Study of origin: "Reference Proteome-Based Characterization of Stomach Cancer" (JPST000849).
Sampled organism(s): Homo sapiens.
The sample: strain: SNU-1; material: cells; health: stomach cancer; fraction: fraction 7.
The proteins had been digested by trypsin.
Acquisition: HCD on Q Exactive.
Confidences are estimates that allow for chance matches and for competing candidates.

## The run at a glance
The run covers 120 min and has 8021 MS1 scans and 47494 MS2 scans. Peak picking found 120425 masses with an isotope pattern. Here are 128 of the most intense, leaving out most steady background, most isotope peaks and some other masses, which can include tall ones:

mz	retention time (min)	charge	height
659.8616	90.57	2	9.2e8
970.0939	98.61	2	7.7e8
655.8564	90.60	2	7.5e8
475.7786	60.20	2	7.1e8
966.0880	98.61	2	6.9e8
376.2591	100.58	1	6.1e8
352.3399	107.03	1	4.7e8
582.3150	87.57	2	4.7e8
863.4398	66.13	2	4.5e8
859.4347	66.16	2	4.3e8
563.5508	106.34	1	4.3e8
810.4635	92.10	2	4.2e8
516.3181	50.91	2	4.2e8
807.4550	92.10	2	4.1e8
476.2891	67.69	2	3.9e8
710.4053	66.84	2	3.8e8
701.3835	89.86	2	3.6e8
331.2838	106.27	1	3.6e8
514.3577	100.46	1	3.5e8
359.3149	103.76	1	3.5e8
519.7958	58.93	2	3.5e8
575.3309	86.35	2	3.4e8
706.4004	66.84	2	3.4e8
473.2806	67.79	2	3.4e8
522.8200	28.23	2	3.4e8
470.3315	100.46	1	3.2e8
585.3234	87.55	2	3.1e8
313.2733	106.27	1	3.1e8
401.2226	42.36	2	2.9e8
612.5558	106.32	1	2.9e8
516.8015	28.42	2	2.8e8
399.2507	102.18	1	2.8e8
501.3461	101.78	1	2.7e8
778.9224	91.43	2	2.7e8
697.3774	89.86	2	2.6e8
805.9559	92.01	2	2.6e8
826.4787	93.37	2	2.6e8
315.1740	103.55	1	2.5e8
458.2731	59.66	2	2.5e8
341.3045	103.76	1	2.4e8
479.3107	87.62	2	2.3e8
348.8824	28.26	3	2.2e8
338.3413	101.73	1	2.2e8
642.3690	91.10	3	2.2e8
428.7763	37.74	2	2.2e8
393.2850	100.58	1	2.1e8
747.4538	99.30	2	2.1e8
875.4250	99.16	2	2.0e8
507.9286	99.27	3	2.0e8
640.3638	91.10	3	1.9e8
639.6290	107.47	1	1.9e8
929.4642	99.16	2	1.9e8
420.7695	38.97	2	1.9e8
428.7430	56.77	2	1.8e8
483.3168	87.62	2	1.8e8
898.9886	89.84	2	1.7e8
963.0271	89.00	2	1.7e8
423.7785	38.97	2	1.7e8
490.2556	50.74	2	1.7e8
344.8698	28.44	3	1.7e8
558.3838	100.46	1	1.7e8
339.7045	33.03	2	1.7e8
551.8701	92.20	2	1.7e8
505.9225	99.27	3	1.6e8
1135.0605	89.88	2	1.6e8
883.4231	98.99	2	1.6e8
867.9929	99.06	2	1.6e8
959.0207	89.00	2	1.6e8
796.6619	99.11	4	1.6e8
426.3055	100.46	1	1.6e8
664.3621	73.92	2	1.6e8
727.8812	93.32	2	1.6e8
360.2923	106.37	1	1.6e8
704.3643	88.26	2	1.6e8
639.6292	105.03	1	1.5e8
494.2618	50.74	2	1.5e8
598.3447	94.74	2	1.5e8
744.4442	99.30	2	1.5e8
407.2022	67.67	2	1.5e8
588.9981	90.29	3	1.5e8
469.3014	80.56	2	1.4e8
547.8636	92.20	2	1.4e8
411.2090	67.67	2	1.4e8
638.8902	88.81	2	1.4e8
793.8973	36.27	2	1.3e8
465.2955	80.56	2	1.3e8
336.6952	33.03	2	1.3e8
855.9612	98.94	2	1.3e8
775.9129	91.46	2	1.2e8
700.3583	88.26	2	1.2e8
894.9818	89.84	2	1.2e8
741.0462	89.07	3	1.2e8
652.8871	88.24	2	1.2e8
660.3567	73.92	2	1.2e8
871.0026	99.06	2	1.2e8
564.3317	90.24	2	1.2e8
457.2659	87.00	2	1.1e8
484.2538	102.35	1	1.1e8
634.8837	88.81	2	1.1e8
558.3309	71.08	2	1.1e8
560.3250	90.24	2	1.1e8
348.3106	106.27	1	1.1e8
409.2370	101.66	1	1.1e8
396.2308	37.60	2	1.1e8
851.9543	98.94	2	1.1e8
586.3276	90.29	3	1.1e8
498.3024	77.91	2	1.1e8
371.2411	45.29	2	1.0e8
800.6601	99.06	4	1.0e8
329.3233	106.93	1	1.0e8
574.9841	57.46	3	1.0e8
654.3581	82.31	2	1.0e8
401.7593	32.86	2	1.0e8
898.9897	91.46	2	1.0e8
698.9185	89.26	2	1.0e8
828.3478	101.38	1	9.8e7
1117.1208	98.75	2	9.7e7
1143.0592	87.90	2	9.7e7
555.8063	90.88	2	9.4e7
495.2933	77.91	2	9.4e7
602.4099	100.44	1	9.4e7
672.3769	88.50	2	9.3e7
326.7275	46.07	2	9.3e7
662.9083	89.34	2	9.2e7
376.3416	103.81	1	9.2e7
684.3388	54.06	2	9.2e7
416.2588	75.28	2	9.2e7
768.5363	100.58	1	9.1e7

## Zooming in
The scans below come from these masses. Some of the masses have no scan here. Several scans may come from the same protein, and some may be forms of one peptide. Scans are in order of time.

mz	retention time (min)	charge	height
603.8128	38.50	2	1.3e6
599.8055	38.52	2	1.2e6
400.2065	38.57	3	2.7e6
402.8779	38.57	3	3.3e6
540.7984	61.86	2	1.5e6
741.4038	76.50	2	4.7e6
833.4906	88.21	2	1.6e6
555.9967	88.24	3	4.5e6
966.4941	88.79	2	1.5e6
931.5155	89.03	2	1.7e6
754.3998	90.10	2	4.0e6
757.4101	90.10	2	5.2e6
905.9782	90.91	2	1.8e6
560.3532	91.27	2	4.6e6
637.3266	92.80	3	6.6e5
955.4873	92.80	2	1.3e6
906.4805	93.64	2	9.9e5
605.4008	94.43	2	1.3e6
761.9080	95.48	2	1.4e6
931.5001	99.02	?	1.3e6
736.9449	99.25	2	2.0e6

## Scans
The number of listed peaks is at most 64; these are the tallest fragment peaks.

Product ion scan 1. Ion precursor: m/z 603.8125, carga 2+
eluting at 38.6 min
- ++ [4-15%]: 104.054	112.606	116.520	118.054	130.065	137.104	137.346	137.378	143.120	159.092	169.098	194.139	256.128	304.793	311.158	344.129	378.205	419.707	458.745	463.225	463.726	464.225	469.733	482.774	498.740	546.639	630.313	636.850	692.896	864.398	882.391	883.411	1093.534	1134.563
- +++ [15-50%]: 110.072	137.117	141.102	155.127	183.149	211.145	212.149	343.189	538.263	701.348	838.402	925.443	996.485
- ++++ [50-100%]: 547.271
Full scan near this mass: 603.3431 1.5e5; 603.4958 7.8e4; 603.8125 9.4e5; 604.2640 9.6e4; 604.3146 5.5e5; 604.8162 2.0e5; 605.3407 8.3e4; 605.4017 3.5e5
Suggested sequence: LPASHATWMGK(+8.01)
Assignment confidence: 0.99
Also possible: none close
Protein: Xaa-Pro dipeptidase (PEPD, P12955)
Identified fragments: 547.271 (y10++), 212.149 (y2), 996.485 (y9), 137.117 (y1-H2O), 211.145 (b2), 110.072 (H immonium), 925.443 (y8), 701.348 (y6), 141.102 (PA-CO internal), 838.402 (y7), 343.189 (y3), 155.127 (y1), 538.263 (y10-H2O++), 183.149 (a2), 1093.534 (y10), 498.740 (y9++), 256.128 (PAS internal), 169.098 (PA internal), 194.139 (y2-H2O), 464.225 (PASHA internal), 630.313 (y5), 104.054 (M immonium), 463.726 (y8++ iso1), 463.225 (y8++), 419.707 (y7++), 159.092 (W immonium)

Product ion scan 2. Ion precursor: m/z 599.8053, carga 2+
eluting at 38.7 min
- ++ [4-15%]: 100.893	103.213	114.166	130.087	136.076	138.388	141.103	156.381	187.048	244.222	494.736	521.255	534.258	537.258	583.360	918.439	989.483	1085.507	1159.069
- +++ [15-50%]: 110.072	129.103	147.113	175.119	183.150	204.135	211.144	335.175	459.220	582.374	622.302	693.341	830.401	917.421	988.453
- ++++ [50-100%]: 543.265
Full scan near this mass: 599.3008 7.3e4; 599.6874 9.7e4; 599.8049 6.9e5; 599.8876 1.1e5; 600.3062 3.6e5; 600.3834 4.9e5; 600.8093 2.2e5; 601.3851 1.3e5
Relative to scan 1, this peptide measures about 8.01 Da lighter. Shared peaks include scan 1's b2. Moved by the same mass: scan 1's y1 to 147.113, y2 to 204.135, y3 to 335.175, y5 to 622.302, y6 to 693.341.
Suggested sequence: LPASHATWMGK
Assignment confidence: 0.99
Also possible: none close
Protein: Xaa-Pro dipeptidase (PEPD, P12955)
Identified fragments: 543.265 (y10++), 204.135 (y2), 183.150 (a2), 147.113 (y1), 129.103 (y1-H2O), 693.341 (y6), 110.072 (H immonium), 211.144 (b2), 830.401 (y7), 622.302 (y5), 335.175 (y3), 459.220 (y8++), 130.087 (y1-NH3), 534.258 (y10-H2O++), 521.255 (y4), 494.736 (y9++)

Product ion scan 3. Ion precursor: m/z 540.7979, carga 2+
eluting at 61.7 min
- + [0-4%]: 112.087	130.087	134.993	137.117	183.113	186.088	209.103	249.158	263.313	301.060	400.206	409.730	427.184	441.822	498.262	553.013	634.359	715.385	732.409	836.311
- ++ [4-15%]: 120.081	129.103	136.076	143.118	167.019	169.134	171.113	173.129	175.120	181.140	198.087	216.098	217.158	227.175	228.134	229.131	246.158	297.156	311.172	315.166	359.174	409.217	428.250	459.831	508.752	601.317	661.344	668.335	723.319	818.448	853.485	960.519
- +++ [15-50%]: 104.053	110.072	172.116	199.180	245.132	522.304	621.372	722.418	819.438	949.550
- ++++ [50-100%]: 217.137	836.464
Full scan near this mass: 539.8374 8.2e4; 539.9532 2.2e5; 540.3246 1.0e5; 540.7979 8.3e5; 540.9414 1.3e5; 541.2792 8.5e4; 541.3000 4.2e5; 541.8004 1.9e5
Suggested sequence: MLNTVLYAR
Assignment confidence: 0.99
Also possible: none close
Protein: Protein arginine N-methyltransferase 1 (PRMT1, Q99873)
Identified fragments: 217.137 (a2), 836.464 (y7), 522.304 (y4), 104.053 (M immonium), 722.418 (y6), 621.372 (y5), 245.132 (b2), 949.550 (y8), 819.438 (y7-NH3), 175.120 (y1), 409.217 (y3), 136.076 (Y immonium), 818.448 (y7-H2O), 228.134 (LN internal), 359.174 (b3), 428.250 (LNTV internal), 229.131 (y2-NH3), 246.158 (y2), 216.098 (NT internal), 315.166 (NTV internal), 198.087 (NT-H2O internal), 297.156 (NTV-H2O internal), 112.087 (R-NH3 immonium), 409.730 (y7-H2O++)

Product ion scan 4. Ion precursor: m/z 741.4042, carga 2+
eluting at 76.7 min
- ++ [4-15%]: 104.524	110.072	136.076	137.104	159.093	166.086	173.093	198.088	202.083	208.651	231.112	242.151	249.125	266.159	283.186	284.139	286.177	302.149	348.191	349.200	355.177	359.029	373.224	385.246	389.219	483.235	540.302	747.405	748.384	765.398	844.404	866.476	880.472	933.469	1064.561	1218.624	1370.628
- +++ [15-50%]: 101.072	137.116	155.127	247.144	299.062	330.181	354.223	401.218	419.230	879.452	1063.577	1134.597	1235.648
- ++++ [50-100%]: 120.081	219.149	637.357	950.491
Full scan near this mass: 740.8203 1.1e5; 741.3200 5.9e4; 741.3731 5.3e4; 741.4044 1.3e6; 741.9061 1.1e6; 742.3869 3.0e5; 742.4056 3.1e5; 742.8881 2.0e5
Suggested sequence: VFTAIANQPWAQK(+8.01)
Assignment confidence: 0.99
Also possible: none close
Protein: 26S proteasome non-ATPase regulatory subunit 5 (PSMD5, Q16401)
Identified fragments: 637.357 (y5), 950.491 (y8), 120.081 (F immonium), 219.149 (a2), 247.144 (b2), 330.181 (b3-H2O), 1063.577 (y9), 401.218 (b4-H2O), 1235.648 (y11), 354.223 (y3), 879.452 (y7), 155.127 (y1), 101.072 (Q immonium), 419.230 (b4), 137.116 (y1-H2O), 266.159 (y2-NH3), 348.191 (b3), 173.093 (TA internal), 284.139 (PW internal), 286.177 (TAI internal), 933.469 (y8-NH3), 355.177 (PWA internal), 748.384 (y6-NH3), 483.235 (QPWA internal), 540.302 (y4), 159.093 (W immonium), 249.125 (FT internal), 283.186 (y2), 231.112 (FT-H2O internal), 1218.624 (y11-NH3)

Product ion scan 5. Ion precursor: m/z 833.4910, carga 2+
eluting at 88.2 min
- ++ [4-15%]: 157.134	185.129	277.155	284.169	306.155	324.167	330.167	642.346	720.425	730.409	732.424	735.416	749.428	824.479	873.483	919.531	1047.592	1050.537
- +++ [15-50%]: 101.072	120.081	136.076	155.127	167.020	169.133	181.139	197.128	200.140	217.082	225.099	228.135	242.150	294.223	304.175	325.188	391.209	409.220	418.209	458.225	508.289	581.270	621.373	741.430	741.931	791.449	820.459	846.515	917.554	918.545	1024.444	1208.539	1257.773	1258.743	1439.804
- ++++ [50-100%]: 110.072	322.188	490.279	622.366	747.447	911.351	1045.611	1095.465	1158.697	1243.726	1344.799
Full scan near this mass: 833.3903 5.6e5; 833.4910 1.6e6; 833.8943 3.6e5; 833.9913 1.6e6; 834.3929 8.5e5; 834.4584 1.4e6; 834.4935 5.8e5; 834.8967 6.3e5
Suggested sequence: ALHSVLQAVPLNELR(+6.02)
Assignment confidence: 0.99
Also possible: none close
Protein: 26S proteasome non-ATPase regulatory subunit 5 (PSMD5, Q16401)
Identified fragments: 1158.697 (y10), 747.447 (y6), 110.072 (H immonium), 1045.611 (y9), 322.188 (b3), 1344.799 (y12), 490.279 (b5-H2O), 622.366 (b12++), 1243.726 (b12), 917.554 (y8), 846.515 (y7), 409.220 (b4), 1257.773 (y11), 508.289 (b5), 391.209 (b4-H2O), 741.931 (y13++ iso1), 169.133 (VP-CO internal), 225.099 (HS internal), 200.140 (LN-CO internal), 197.128 (VP internal), 741.430 (y13++), 242.150 (LQ internal), 621.373 (b6), 304.175 (b3-H2O), 181.139 (y1), 294.223 (y2), 101.072 (Q immonium), 325.188 (PLN internal), 228.135 (LN internal), 732.424 (y13-H2O++), 157.134 (a2), 185.129 (b2), 824.479 (parent-H2O++), 324.167 (HSV internal), 749.428 (b7), 919.531 (b9), 306.155 (HSV-H2O internal)

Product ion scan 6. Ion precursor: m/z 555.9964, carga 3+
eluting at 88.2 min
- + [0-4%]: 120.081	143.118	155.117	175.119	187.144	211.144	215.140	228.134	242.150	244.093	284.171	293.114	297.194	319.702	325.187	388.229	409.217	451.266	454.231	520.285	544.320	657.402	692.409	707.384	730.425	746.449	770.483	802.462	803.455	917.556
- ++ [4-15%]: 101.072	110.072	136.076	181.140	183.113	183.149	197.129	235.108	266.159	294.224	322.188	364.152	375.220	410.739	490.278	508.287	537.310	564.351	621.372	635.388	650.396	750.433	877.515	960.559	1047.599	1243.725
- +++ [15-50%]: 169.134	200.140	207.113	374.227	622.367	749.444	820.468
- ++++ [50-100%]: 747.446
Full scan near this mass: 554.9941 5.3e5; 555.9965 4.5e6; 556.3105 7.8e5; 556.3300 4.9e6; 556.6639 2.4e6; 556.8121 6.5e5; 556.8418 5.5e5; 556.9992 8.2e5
Same neutral mass as scan 5, at another charge and at about the same time. Recurring here: scan 5's b5, b6, b12, b12++, y1, y2, y6 and y8.
Suggested sequence: ALHSVLQAVPLNELR(+6.02)
Assignment confidence: 0.99
Also possible: none close
Protein: 26S proteasome non-ATPase regulatory subunit 5 (PSMD5, Q16401)
Identified fragments: 747.446 (y6), 622.367 (b12++), 820.468 (b8), 200.140 (LN-CO internal), 169.134 (VP-CO internal), 374.227 (y6++), 621.372 (b6), 537.310 (y4), 101.072 (Q immonium), 294.224 (y2), 197.129 (VP internal), 508.287 (b5), 1243.725 (b12), 183.149 (PL-CO internal), 650.396 (y5), 490.278 (b5-H2O), 181.140 (y1), 375.220 (b7++), 110.072 (H immonium), 410.739 (b8++), 322.188 (b3), 228.134 (LN internal), 451.266 (b9-H2O++), 325.187 (PLN internal), 730.425 (y6-NH3), 454.231 (PLNE internal), 409.217 (b4), 211.144 (PL internal), 802.462 (b8-H2O), 242.150 (LQ internal), 917.556 (y8), 244.093 (NE internal), 520.285 (y4-NH3)

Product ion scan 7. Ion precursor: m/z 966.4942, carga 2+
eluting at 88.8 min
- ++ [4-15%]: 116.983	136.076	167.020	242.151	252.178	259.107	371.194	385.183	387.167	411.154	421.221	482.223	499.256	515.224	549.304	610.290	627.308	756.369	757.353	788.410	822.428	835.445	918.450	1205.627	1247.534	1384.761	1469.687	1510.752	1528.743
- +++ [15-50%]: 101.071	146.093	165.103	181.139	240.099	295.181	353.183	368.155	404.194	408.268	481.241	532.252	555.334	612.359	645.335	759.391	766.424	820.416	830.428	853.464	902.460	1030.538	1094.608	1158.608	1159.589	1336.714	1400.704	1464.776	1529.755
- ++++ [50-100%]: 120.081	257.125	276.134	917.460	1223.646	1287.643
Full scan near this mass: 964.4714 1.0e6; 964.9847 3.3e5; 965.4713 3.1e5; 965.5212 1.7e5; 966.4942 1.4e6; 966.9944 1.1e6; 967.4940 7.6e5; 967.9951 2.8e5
Suggested sequence: FQQQLEQLSAM(+15.99)GFLNR(+6.02)
Assignment confidence: 0.99
Also possible: none close
Protein: Ubiquilin-1 (UBQLN1, Q9UMX0)
Identified fragments: 120.081 (F immonium), 917.460 (y8), 276.134 (b2), 1287.643 (y11), 1223.646 (y11-CH4SO), 257.125 (QQ internal), 853.464 (y8-CH4SO), 1094.608 (y10-CH4SO), 612.359 (y5), 1030.538 (y9), 1158.608 (y10), 404.194 (b3), 101.071 (Q immonium), 181.139 (y1), 766.424 (y7-CH4SO), 830.428 (y7), 759.391 (y6), 353.183 (QLE-H2O internal), 645.335 (b5), 295.181 (y2), 820.416 (y14-NH3++), 408.268 (y3), 555.334 (y4), 532.252 (b4), 515.224 (b4-NH3), 259.107 (b2-NH3), 371.194 (QLE internal), 242.151 (QL internal), 387.167 (b3-NH3), 385.183 (QQQ internal), 757.353 (b6-NH3), 756.369 (b6-H2O)

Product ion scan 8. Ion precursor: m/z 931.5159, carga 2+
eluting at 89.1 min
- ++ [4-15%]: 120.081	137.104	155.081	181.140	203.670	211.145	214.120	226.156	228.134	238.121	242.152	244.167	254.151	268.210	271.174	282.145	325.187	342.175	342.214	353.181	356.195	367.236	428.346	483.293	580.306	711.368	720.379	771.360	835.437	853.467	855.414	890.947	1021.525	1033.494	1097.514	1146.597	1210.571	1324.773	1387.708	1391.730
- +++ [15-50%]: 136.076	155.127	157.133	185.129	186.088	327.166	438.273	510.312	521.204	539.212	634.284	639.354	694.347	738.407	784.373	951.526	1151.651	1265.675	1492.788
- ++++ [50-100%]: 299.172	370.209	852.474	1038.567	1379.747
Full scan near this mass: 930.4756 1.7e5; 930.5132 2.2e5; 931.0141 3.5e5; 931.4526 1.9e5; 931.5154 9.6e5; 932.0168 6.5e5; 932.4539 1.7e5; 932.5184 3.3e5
Suggested sequence: ALNALNNLSVNVENQIK(+8.01)
Assignment confidence: 0.99
Also possible: none close
Protein: Armadillo repeat-containing protein 10 (ARMC10, Q8N2F6)
Identified fragments: 1038.567 (y9), 299.172 (b3), 370.209 (b4), 1379.747 (y12), 852.474 (y7), 1151.651 (y10), 639.354 (y5), 951.526 (y8), 510.312 (y4), 185.129 (b2), 1265.675 (y11), 186.088 (NA internal), 738.407 (y13-NH3++), 157.133 (a2), 155.127 (y1), 694.347 (b7-NH3), 353.181 (b4-NH3), 1021.525 (y9-NH3), 835.437 (y7-NH3), 342.214 (a4), 228.134 (LN internal), 242.152 (QI internal), 271.174 (a3), 268.210 (y2), 342.175 (LNN internal), 356.195 (NQI internal), 711.368 (b7), 580.306 (b6-NH3), 214.120 (VN internal), 483.293 (b5), 282.145 (b3-NH3)

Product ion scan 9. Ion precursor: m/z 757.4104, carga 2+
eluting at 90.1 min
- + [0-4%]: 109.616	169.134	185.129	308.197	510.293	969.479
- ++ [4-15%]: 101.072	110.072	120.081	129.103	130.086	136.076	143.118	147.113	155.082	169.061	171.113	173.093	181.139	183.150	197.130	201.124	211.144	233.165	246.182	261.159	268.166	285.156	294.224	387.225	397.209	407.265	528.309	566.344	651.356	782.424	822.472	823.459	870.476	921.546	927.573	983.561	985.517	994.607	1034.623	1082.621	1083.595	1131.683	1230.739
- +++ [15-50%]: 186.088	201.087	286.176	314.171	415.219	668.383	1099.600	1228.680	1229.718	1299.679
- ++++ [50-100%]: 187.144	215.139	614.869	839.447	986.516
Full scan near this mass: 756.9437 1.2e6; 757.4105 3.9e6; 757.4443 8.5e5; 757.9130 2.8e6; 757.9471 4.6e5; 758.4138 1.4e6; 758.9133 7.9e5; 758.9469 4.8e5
Suggested sequence: TIAEIFGNPNYLR(+6.02)
Assignment confidence: 0.99
Also possible: none close
Protein: 26S proteasome non-ATPase regulatory subunit 5 (PSMD5, Q16401)
Identified fragments: 986.516 (y8), 187.144 (a2), 215.139 (b2), 839.447 (y7), 1299.679 (y11), 1099.600 (y9), 668.383 (y5), 415.219 (b4), 201.087 (AE internal), 286.176 (b3), 314.171 (IAE internal), 120.081 (F immonium), 181.139 (y1), 782.424 (y6), 397.209 (b4-H2O), 387.225 (a4), 173.093 (AE-CO internal), 268.166 (b3-H2O), 651.356 (y5-NH3), 294.224 (y2), 528.309 (b5), 136.076 (Y immonium), 197.130 (b2-H2O), 233.165 (IF-CO internal), 261.159 (IF internal), 185.129 (IA internal), 510.293 (b5-H2O)

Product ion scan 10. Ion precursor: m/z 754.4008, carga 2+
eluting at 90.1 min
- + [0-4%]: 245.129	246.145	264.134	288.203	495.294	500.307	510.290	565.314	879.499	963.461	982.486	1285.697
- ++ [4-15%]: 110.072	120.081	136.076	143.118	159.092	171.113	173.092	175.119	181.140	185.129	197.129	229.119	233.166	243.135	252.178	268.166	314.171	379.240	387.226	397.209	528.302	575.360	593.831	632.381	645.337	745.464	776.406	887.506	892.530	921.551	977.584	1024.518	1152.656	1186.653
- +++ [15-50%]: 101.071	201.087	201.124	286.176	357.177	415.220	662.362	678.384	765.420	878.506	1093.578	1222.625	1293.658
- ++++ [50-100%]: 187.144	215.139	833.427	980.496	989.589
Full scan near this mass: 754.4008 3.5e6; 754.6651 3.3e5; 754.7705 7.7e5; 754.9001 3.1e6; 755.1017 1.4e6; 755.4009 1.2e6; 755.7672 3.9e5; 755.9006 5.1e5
Relative to scan 9, this peptide measures about 6.02 Da lighter. Recurring here: that scan's b2, b3, b4 and b5. Moved by the same mass: scan 9's y1 to 175.119, y2 to 288.203, y5 to 662.362, y6 to 776.406, y7 to 833.427.
Suggested sequence: TIAEIFGNPNYLR
Assignment confidence: 0.99
Also possible: none close
Protein: 26S proteasome non-ATPase regulatory subunit 5 (PSMD5, Q16401)
Identified fragments: 187.144 (a2), 980.496 (y8), 833.427 (y7), 215.139 (b2), 1293.658 (y11), 1093.578 (y9), 662.362 (y5), 415.220 (b4), 286.176 (b3), 201.087 (AE internal), 1222.625 (y10), 314.171 (IAE internal), 776.406 (y6), 120.081 (F immonium), 397.209 (b4-H2O), 136.076 (Y immonium), 175.119 (y1), 387.226 (a4), 645.337 (y5-NH3), 268.166 (b3-H2O), 197.129 (b2-H2O), 528.302 (b5), 173.092 (AE-CO internal), 243.135 (EI internal), 185.129 (IA internal), 565.314 (y4), 288.203 (y2), 500.307 (a5), 963.461 (y8-NH3), 510.290 (b5-H2O)

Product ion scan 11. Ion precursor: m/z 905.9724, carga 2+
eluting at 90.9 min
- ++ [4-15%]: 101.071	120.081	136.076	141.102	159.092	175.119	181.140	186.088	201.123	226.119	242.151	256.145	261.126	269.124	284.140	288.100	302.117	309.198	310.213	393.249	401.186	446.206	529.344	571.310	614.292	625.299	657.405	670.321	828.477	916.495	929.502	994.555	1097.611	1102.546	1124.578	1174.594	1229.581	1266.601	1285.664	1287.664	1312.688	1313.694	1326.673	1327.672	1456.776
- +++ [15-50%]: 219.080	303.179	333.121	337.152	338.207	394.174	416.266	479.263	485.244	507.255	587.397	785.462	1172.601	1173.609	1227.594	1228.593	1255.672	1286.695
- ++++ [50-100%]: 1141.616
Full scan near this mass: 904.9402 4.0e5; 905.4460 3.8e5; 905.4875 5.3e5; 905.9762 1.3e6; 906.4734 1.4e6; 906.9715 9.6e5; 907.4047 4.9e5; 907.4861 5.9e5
Suggested sequence: (-17.03)-QLIM(+15.99)ANPQMQQLIQR
Assignment confidence: 0.99
Also possible: none close
Protein: Ubiquilin-1 (UBQLN1, Q9UMX0) (or a close relative)
Identified fragments: 1141.616 (y9), 485.244 (b4), 338.207 (b3), 303.179 (y2), 1255.672 (y10), 333.121 (M(+15.99)AN internal), 785.462 (y6), 416.266 (y3), 175.119 (y1), 1327.672 (y11 iso1), 571.310 (y9++), 916.495 (y7), 1326.673 (y11), 101.071 (Q immonium), 1124.578 (y9-NH3), 310.213 (a3), 446.206 (IM(+15.99)AN internal), 657.405 (y5), 670.321 (b6), 529.344 (y4)

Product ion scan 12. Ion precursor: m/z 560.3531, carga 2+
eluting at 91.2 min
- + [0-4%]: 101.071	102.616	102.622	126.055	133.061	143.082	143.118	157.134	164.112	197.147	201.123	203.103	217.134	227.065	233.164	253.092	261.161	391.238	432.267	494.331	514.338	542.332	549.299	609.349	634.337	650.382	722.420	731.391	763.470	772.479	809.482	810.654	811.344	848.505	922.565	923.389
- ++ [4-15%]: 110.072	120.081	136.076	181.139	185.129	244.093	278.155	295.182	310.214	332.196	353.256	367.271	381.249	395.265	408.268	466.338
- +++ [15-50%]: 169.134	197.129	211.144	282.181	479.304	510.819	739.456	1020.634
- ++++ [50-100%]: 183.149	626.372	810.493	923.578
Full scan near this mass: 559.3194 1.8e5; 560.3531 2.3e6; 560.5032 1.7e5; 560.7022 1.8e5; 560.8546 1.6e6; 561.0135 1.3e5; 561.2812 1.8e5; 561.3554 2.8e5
Suggested sequence: VPLALFALNR(+6.02)
Assignment confidence: 0.99
Also possible: none close
Protein: Xaa-Pro dipeptidase (PEPD, P12955)
Identified fragments: 810.493 (y7), 626.372 (y5), 923.578 (y8), 183.149 (PL-CO internal), 739.456 (y6), 282.181 (PLA internal), 197.129 (b2), 211.144 (PL internal), 510.819 (y9++), 169.134 (a2), 479.304 (y4), 1020.634 (y9), 120.081 (F immonium), 381.249 (b4), 395.265 (PLAL internal), 310.214 (b3), 181.139 (y1), 408.268 (y3), 353.256 (a4), 185.129 (LA internal), 466.338 (a5), 278.155 (y2-NH3), 295.182 (y2), 332.196 (ALF internal), 157.134 (LA-CO internal), 391.238 (y3-NH3), 261.161 (LF internal), 609.349 (y5-NH3), 494.331 (b5), 542.332 (PLALF internal), 233.164 (LF-CO internal), 164.112 (y1-NH3)

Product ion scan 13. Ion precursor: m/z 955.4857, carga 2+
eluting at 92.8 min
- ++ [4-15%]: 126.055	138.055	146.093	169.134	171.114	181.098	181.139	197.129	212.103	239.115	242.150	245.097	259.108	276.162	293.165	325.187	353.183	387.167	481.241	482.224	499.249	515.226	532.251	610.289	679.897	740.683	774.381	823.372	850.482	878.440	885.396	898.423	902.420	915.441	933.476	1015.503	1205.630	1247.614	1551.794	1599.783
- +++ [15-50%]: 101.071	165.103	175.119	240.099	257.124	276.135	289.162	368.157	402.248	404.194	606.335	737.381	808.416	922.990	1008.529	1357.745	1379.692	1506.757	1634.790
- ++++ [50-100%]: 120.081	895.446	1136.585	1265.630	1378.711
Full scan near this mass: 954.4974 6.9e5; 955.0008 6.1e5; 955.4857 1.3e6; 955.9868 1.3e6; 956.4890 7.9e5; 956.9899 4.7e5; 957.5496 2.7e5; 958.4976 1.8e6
Against scan 7, the neutral mass is about 22.02 Da lighter. Shared peaks include that scan's b2, b3 and b4. Moved by the same mass: that scan's y6 to 737.381, y7 to 808.416, y8 to 895.446, y9 to 1008.529, y10 to 1136.585.
Suggested sequence: FQQQLEQLSAMGFLNR
Assignment confidence: 0.99
Also possible: none close
Protein: Ubiquilin-1 (UBQLN1, Q9UMX0)
Identified fragments: 895.446 (y8), 120.081 (F immonium), 1265.630 (y11), 1136.585 (y10), 1378.711 (y12), 276.135 (b2), 1008.529 (y9), 808.416 (y7), 257.124 (QQ internal), 606.335 (y5), 1506.757 (y13), 737.381 (y6), 101.071 (Q immonium), 404.194 (b3), 289.162 (y2), 175.119 (y1), 402.248 (y3), 532.251 (b4), 774.381 (b6), 259.108 (b2-NH3), 1247.614 (y11-H2O), 515.226 (b4-NH3), 387.167 (b3-NH3), 499.249 (QQLE internal), 242.150 (QL internal), 902.420 (b7), 1015.503 (b8), 885.396 (b7-NH3)

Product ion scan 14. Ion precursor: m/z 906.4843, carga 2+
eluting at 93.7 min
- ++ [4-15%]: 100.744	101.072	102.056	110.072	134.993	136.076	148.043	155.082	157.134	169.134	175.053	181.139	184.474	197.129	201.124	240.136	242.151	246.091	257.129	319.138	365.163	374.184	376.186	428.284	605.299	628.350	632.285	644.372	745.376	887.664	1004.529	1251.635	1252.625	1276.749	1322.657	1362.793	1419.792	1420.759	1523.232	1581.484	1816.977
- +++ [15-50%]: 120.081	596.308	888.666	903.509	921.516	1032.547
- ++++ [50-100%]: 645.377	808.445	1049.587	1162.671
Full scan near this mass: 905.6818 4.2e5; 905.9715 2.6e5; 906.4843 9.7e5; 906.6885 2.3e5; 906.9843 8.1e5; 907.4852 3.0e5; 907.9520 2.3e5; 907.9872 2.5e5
Suggested sequence: MGGFGSIIQLYPGGGPVR(+6.02)
Assignment confidence: 0.99
Also possible: none close
Protein: tRNA (adenine(58)-N(1))-methyltransferase non-catalytic subunit TRM6 (TRMT6, Q9UJA5)
Identified fragments: 645.377 (y7), 1049.587 (y10), 1162.671 (y11), 808.445 (y8), 120.081 (F immonium), 921.516 (y9), 1032.547 (y10-NH3), 1419.792 (y14), 136.076 (Y immonium), 246.091 (b3), 632.285 (b7-H2O), 181.139 (y1), 197.129 (PV internal), 242.151 (IQ internal), 628.350 (y7-NH3), 1004.529 (b10), 201.124 (SI internal), 101.072 (Q immonium), 1362.793 (y13), 169.134 (PV-CO internal), 155.082 (PG internal), 319.138 (GGFG internal), 745.376 (b8-H2O)

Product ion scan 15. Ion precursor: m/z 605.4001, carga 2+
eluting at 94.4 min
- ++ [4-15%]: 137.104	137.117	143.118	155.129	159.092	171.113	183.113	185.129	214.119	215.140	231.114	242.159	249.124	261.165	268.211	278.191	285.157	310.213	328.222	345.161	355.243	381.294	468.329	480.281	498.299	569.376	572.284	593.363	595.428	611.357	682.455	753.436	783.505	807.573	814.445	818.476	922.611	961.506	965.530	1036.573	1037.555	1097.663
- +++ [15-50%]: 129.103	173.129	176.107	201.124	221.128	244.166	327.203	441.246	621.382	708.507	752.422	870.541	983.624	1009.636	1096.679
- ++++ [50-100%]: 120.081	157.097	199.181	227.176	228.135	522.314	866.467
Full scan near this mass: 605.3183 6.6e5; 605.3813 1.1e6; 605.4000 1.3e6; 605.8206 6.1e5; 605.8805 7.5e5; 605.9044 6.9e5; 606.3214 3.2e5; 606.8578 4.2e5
Suggested sequence: LLLSTLTLLSK(+8.01)
Assignment confidence: 0.99
Also possible: none close
Protein: Glucosamine 6-phosphate N-acetyltransferase (GNPNAT1, Q96EK6)
Identified fragments: 199.181 (a2), 227.176 (b2), 983.624 (y9), 870.541 (y8), 242.159 (y2), 783.505 (y7), 155.129 (y1), 569.376 (y5), 355.243 (y3), 310.213 (LTL-H2O internal), 468.329 (y4), 137.117 (y1-H2O), 682.455 (y6), 328.222 (LTL internal)

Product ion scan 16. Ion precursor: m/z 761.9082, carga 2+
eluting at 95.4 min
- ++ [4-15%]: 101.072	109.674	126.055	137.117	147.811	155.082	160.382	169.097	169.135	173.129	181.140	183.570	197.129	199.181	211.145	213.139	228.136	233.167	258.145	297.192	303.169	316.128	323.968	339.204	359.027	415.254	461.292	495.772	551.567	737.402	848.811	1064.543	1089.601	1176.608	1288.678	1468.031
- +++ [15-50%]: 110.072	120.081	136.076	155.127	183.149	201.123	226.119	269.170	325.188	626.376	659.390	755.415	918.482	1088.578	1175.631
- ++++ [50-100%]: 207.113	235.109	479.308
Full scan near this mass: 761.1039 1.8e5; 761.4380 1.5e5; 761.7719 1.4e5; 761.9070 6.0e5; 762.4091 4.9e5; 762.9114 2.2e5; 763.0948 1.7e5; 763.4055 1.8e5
Suggested sequence: SFLSGLYEFPLNK(+8.01)
Assignment confidence: 0.99
Also possible: none close
Protein: tRNA (adenine(58)-N(1))-methyltransferase non-catalytic subunit TRM6 (TRMT6, Q9UJA5)
Identified fragments: 479.308 (y4), 207.113 (a2), 235.109 (b2), 1175.631 (y10), 120.081 (F immonium), 918.482 (y7), 136.076 (Y immonium), 626.376 (y5), 269.170 (y2), 755.415 (y6), 1088.578 (y9), 201.123 (LS internal), 155.127 (y1), 325.188 (PLN internal), 183.149 (PL-CO internal), 173.129 (LS-CO internal), 211.145 (PL internal), 137.117 (y1-H2O), 258.145 (LSG internal), 228.136 (LN internal), 737.402 (y6-H2O)

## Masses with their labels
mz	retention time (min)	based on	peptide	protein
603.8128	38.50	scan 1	LPASHATWMGK(+8.01)	PEPD
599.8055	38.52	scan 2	LPASHATWMGK	PEPD
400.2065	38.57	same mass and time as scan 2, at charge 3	LPASHATWMGK	PEPD
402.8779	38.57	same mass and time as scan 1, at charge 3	LPASHATWMGK(+8.01)	PEPD
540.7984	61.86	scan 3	MLNTVLYAR	PRMT1
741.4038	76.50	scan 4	VFTAIANQPWAQK(+8.01)	PSMD5
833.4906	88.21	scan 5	ALHSVLQAVPLNELR(+6.02)	PSMD5
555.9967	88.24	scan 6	ALHSVLQAVPLNELR(+6.02)	PSMD5
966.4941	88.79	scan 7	FQQQLEQLSAM(+15.99)GFLNR(+6.02)	UBQLN1
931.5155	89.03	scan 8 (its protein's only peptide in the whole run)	ALNALNNLSVNVENQIK(+8.01)	ARMC10 (rests on one peptide)
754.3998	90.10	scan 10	TIAEIFGNPNYLR	PSMD5
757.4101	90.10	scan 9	TIAEIFGNPNYLR(+6.02)	PSMD5
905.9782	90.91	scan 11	(-17.03)-QLIM(+15.99)ANPQMQQLIQR	UBQLN1 (or a close relative)
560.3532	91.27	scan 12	VPLALFALNR(+6.02)	PEPD
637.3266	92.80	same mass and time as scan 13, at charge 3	FQQQLEQLSAMGFLNR	UBQLN1
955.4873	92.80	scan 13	FQQQLEQLSAMGFLNR	UBQLN1
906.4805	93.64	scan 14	MGGFGSIIQLYPGGGPVR(+6.02)	TRMT6
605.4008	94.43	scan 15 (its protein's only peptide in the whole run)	LLLSTLTLLSK(+8.01)	GNPNAT1 (rests on one peptide)
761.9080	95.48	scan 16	SFLSGLYEFPLNK(+8.01)	TRMT6
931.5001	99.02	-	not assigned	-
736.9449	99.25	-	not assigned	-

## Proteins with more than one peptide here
- Scans 1, 2 and 12: 2 peptides of Xaa-Pro dipeptidase (PEPD, P12955). These scans cover residues 18-27 and 100-110 of its 493 residues.
- Scans 4, 5, 6, 9 and 10: 3 peptides of 26S proteasome non-ATPase regulatory subunit 5 (PSMD5, Q16401). These scans cover residues 24-38, 417-429 and 468-480 of its 504 residues.
- Scans 7, 11 and 13: 2 peptides of Ubiquilin-1 (UBQLN1, Q9UMX0). These scans cover residues 207-221 and 547-562 of its 589 residues. 1 of the peptides could also come from a close relative.
- Scans 14 and 16: 2 peptides of tRNA (adenine(58)-N(1))-methyltransferase non-catalytic subunit TRM6 (TRMT6, Q9UJA5). These scans cover residues 221-238 and 249-261 of its 497 residues.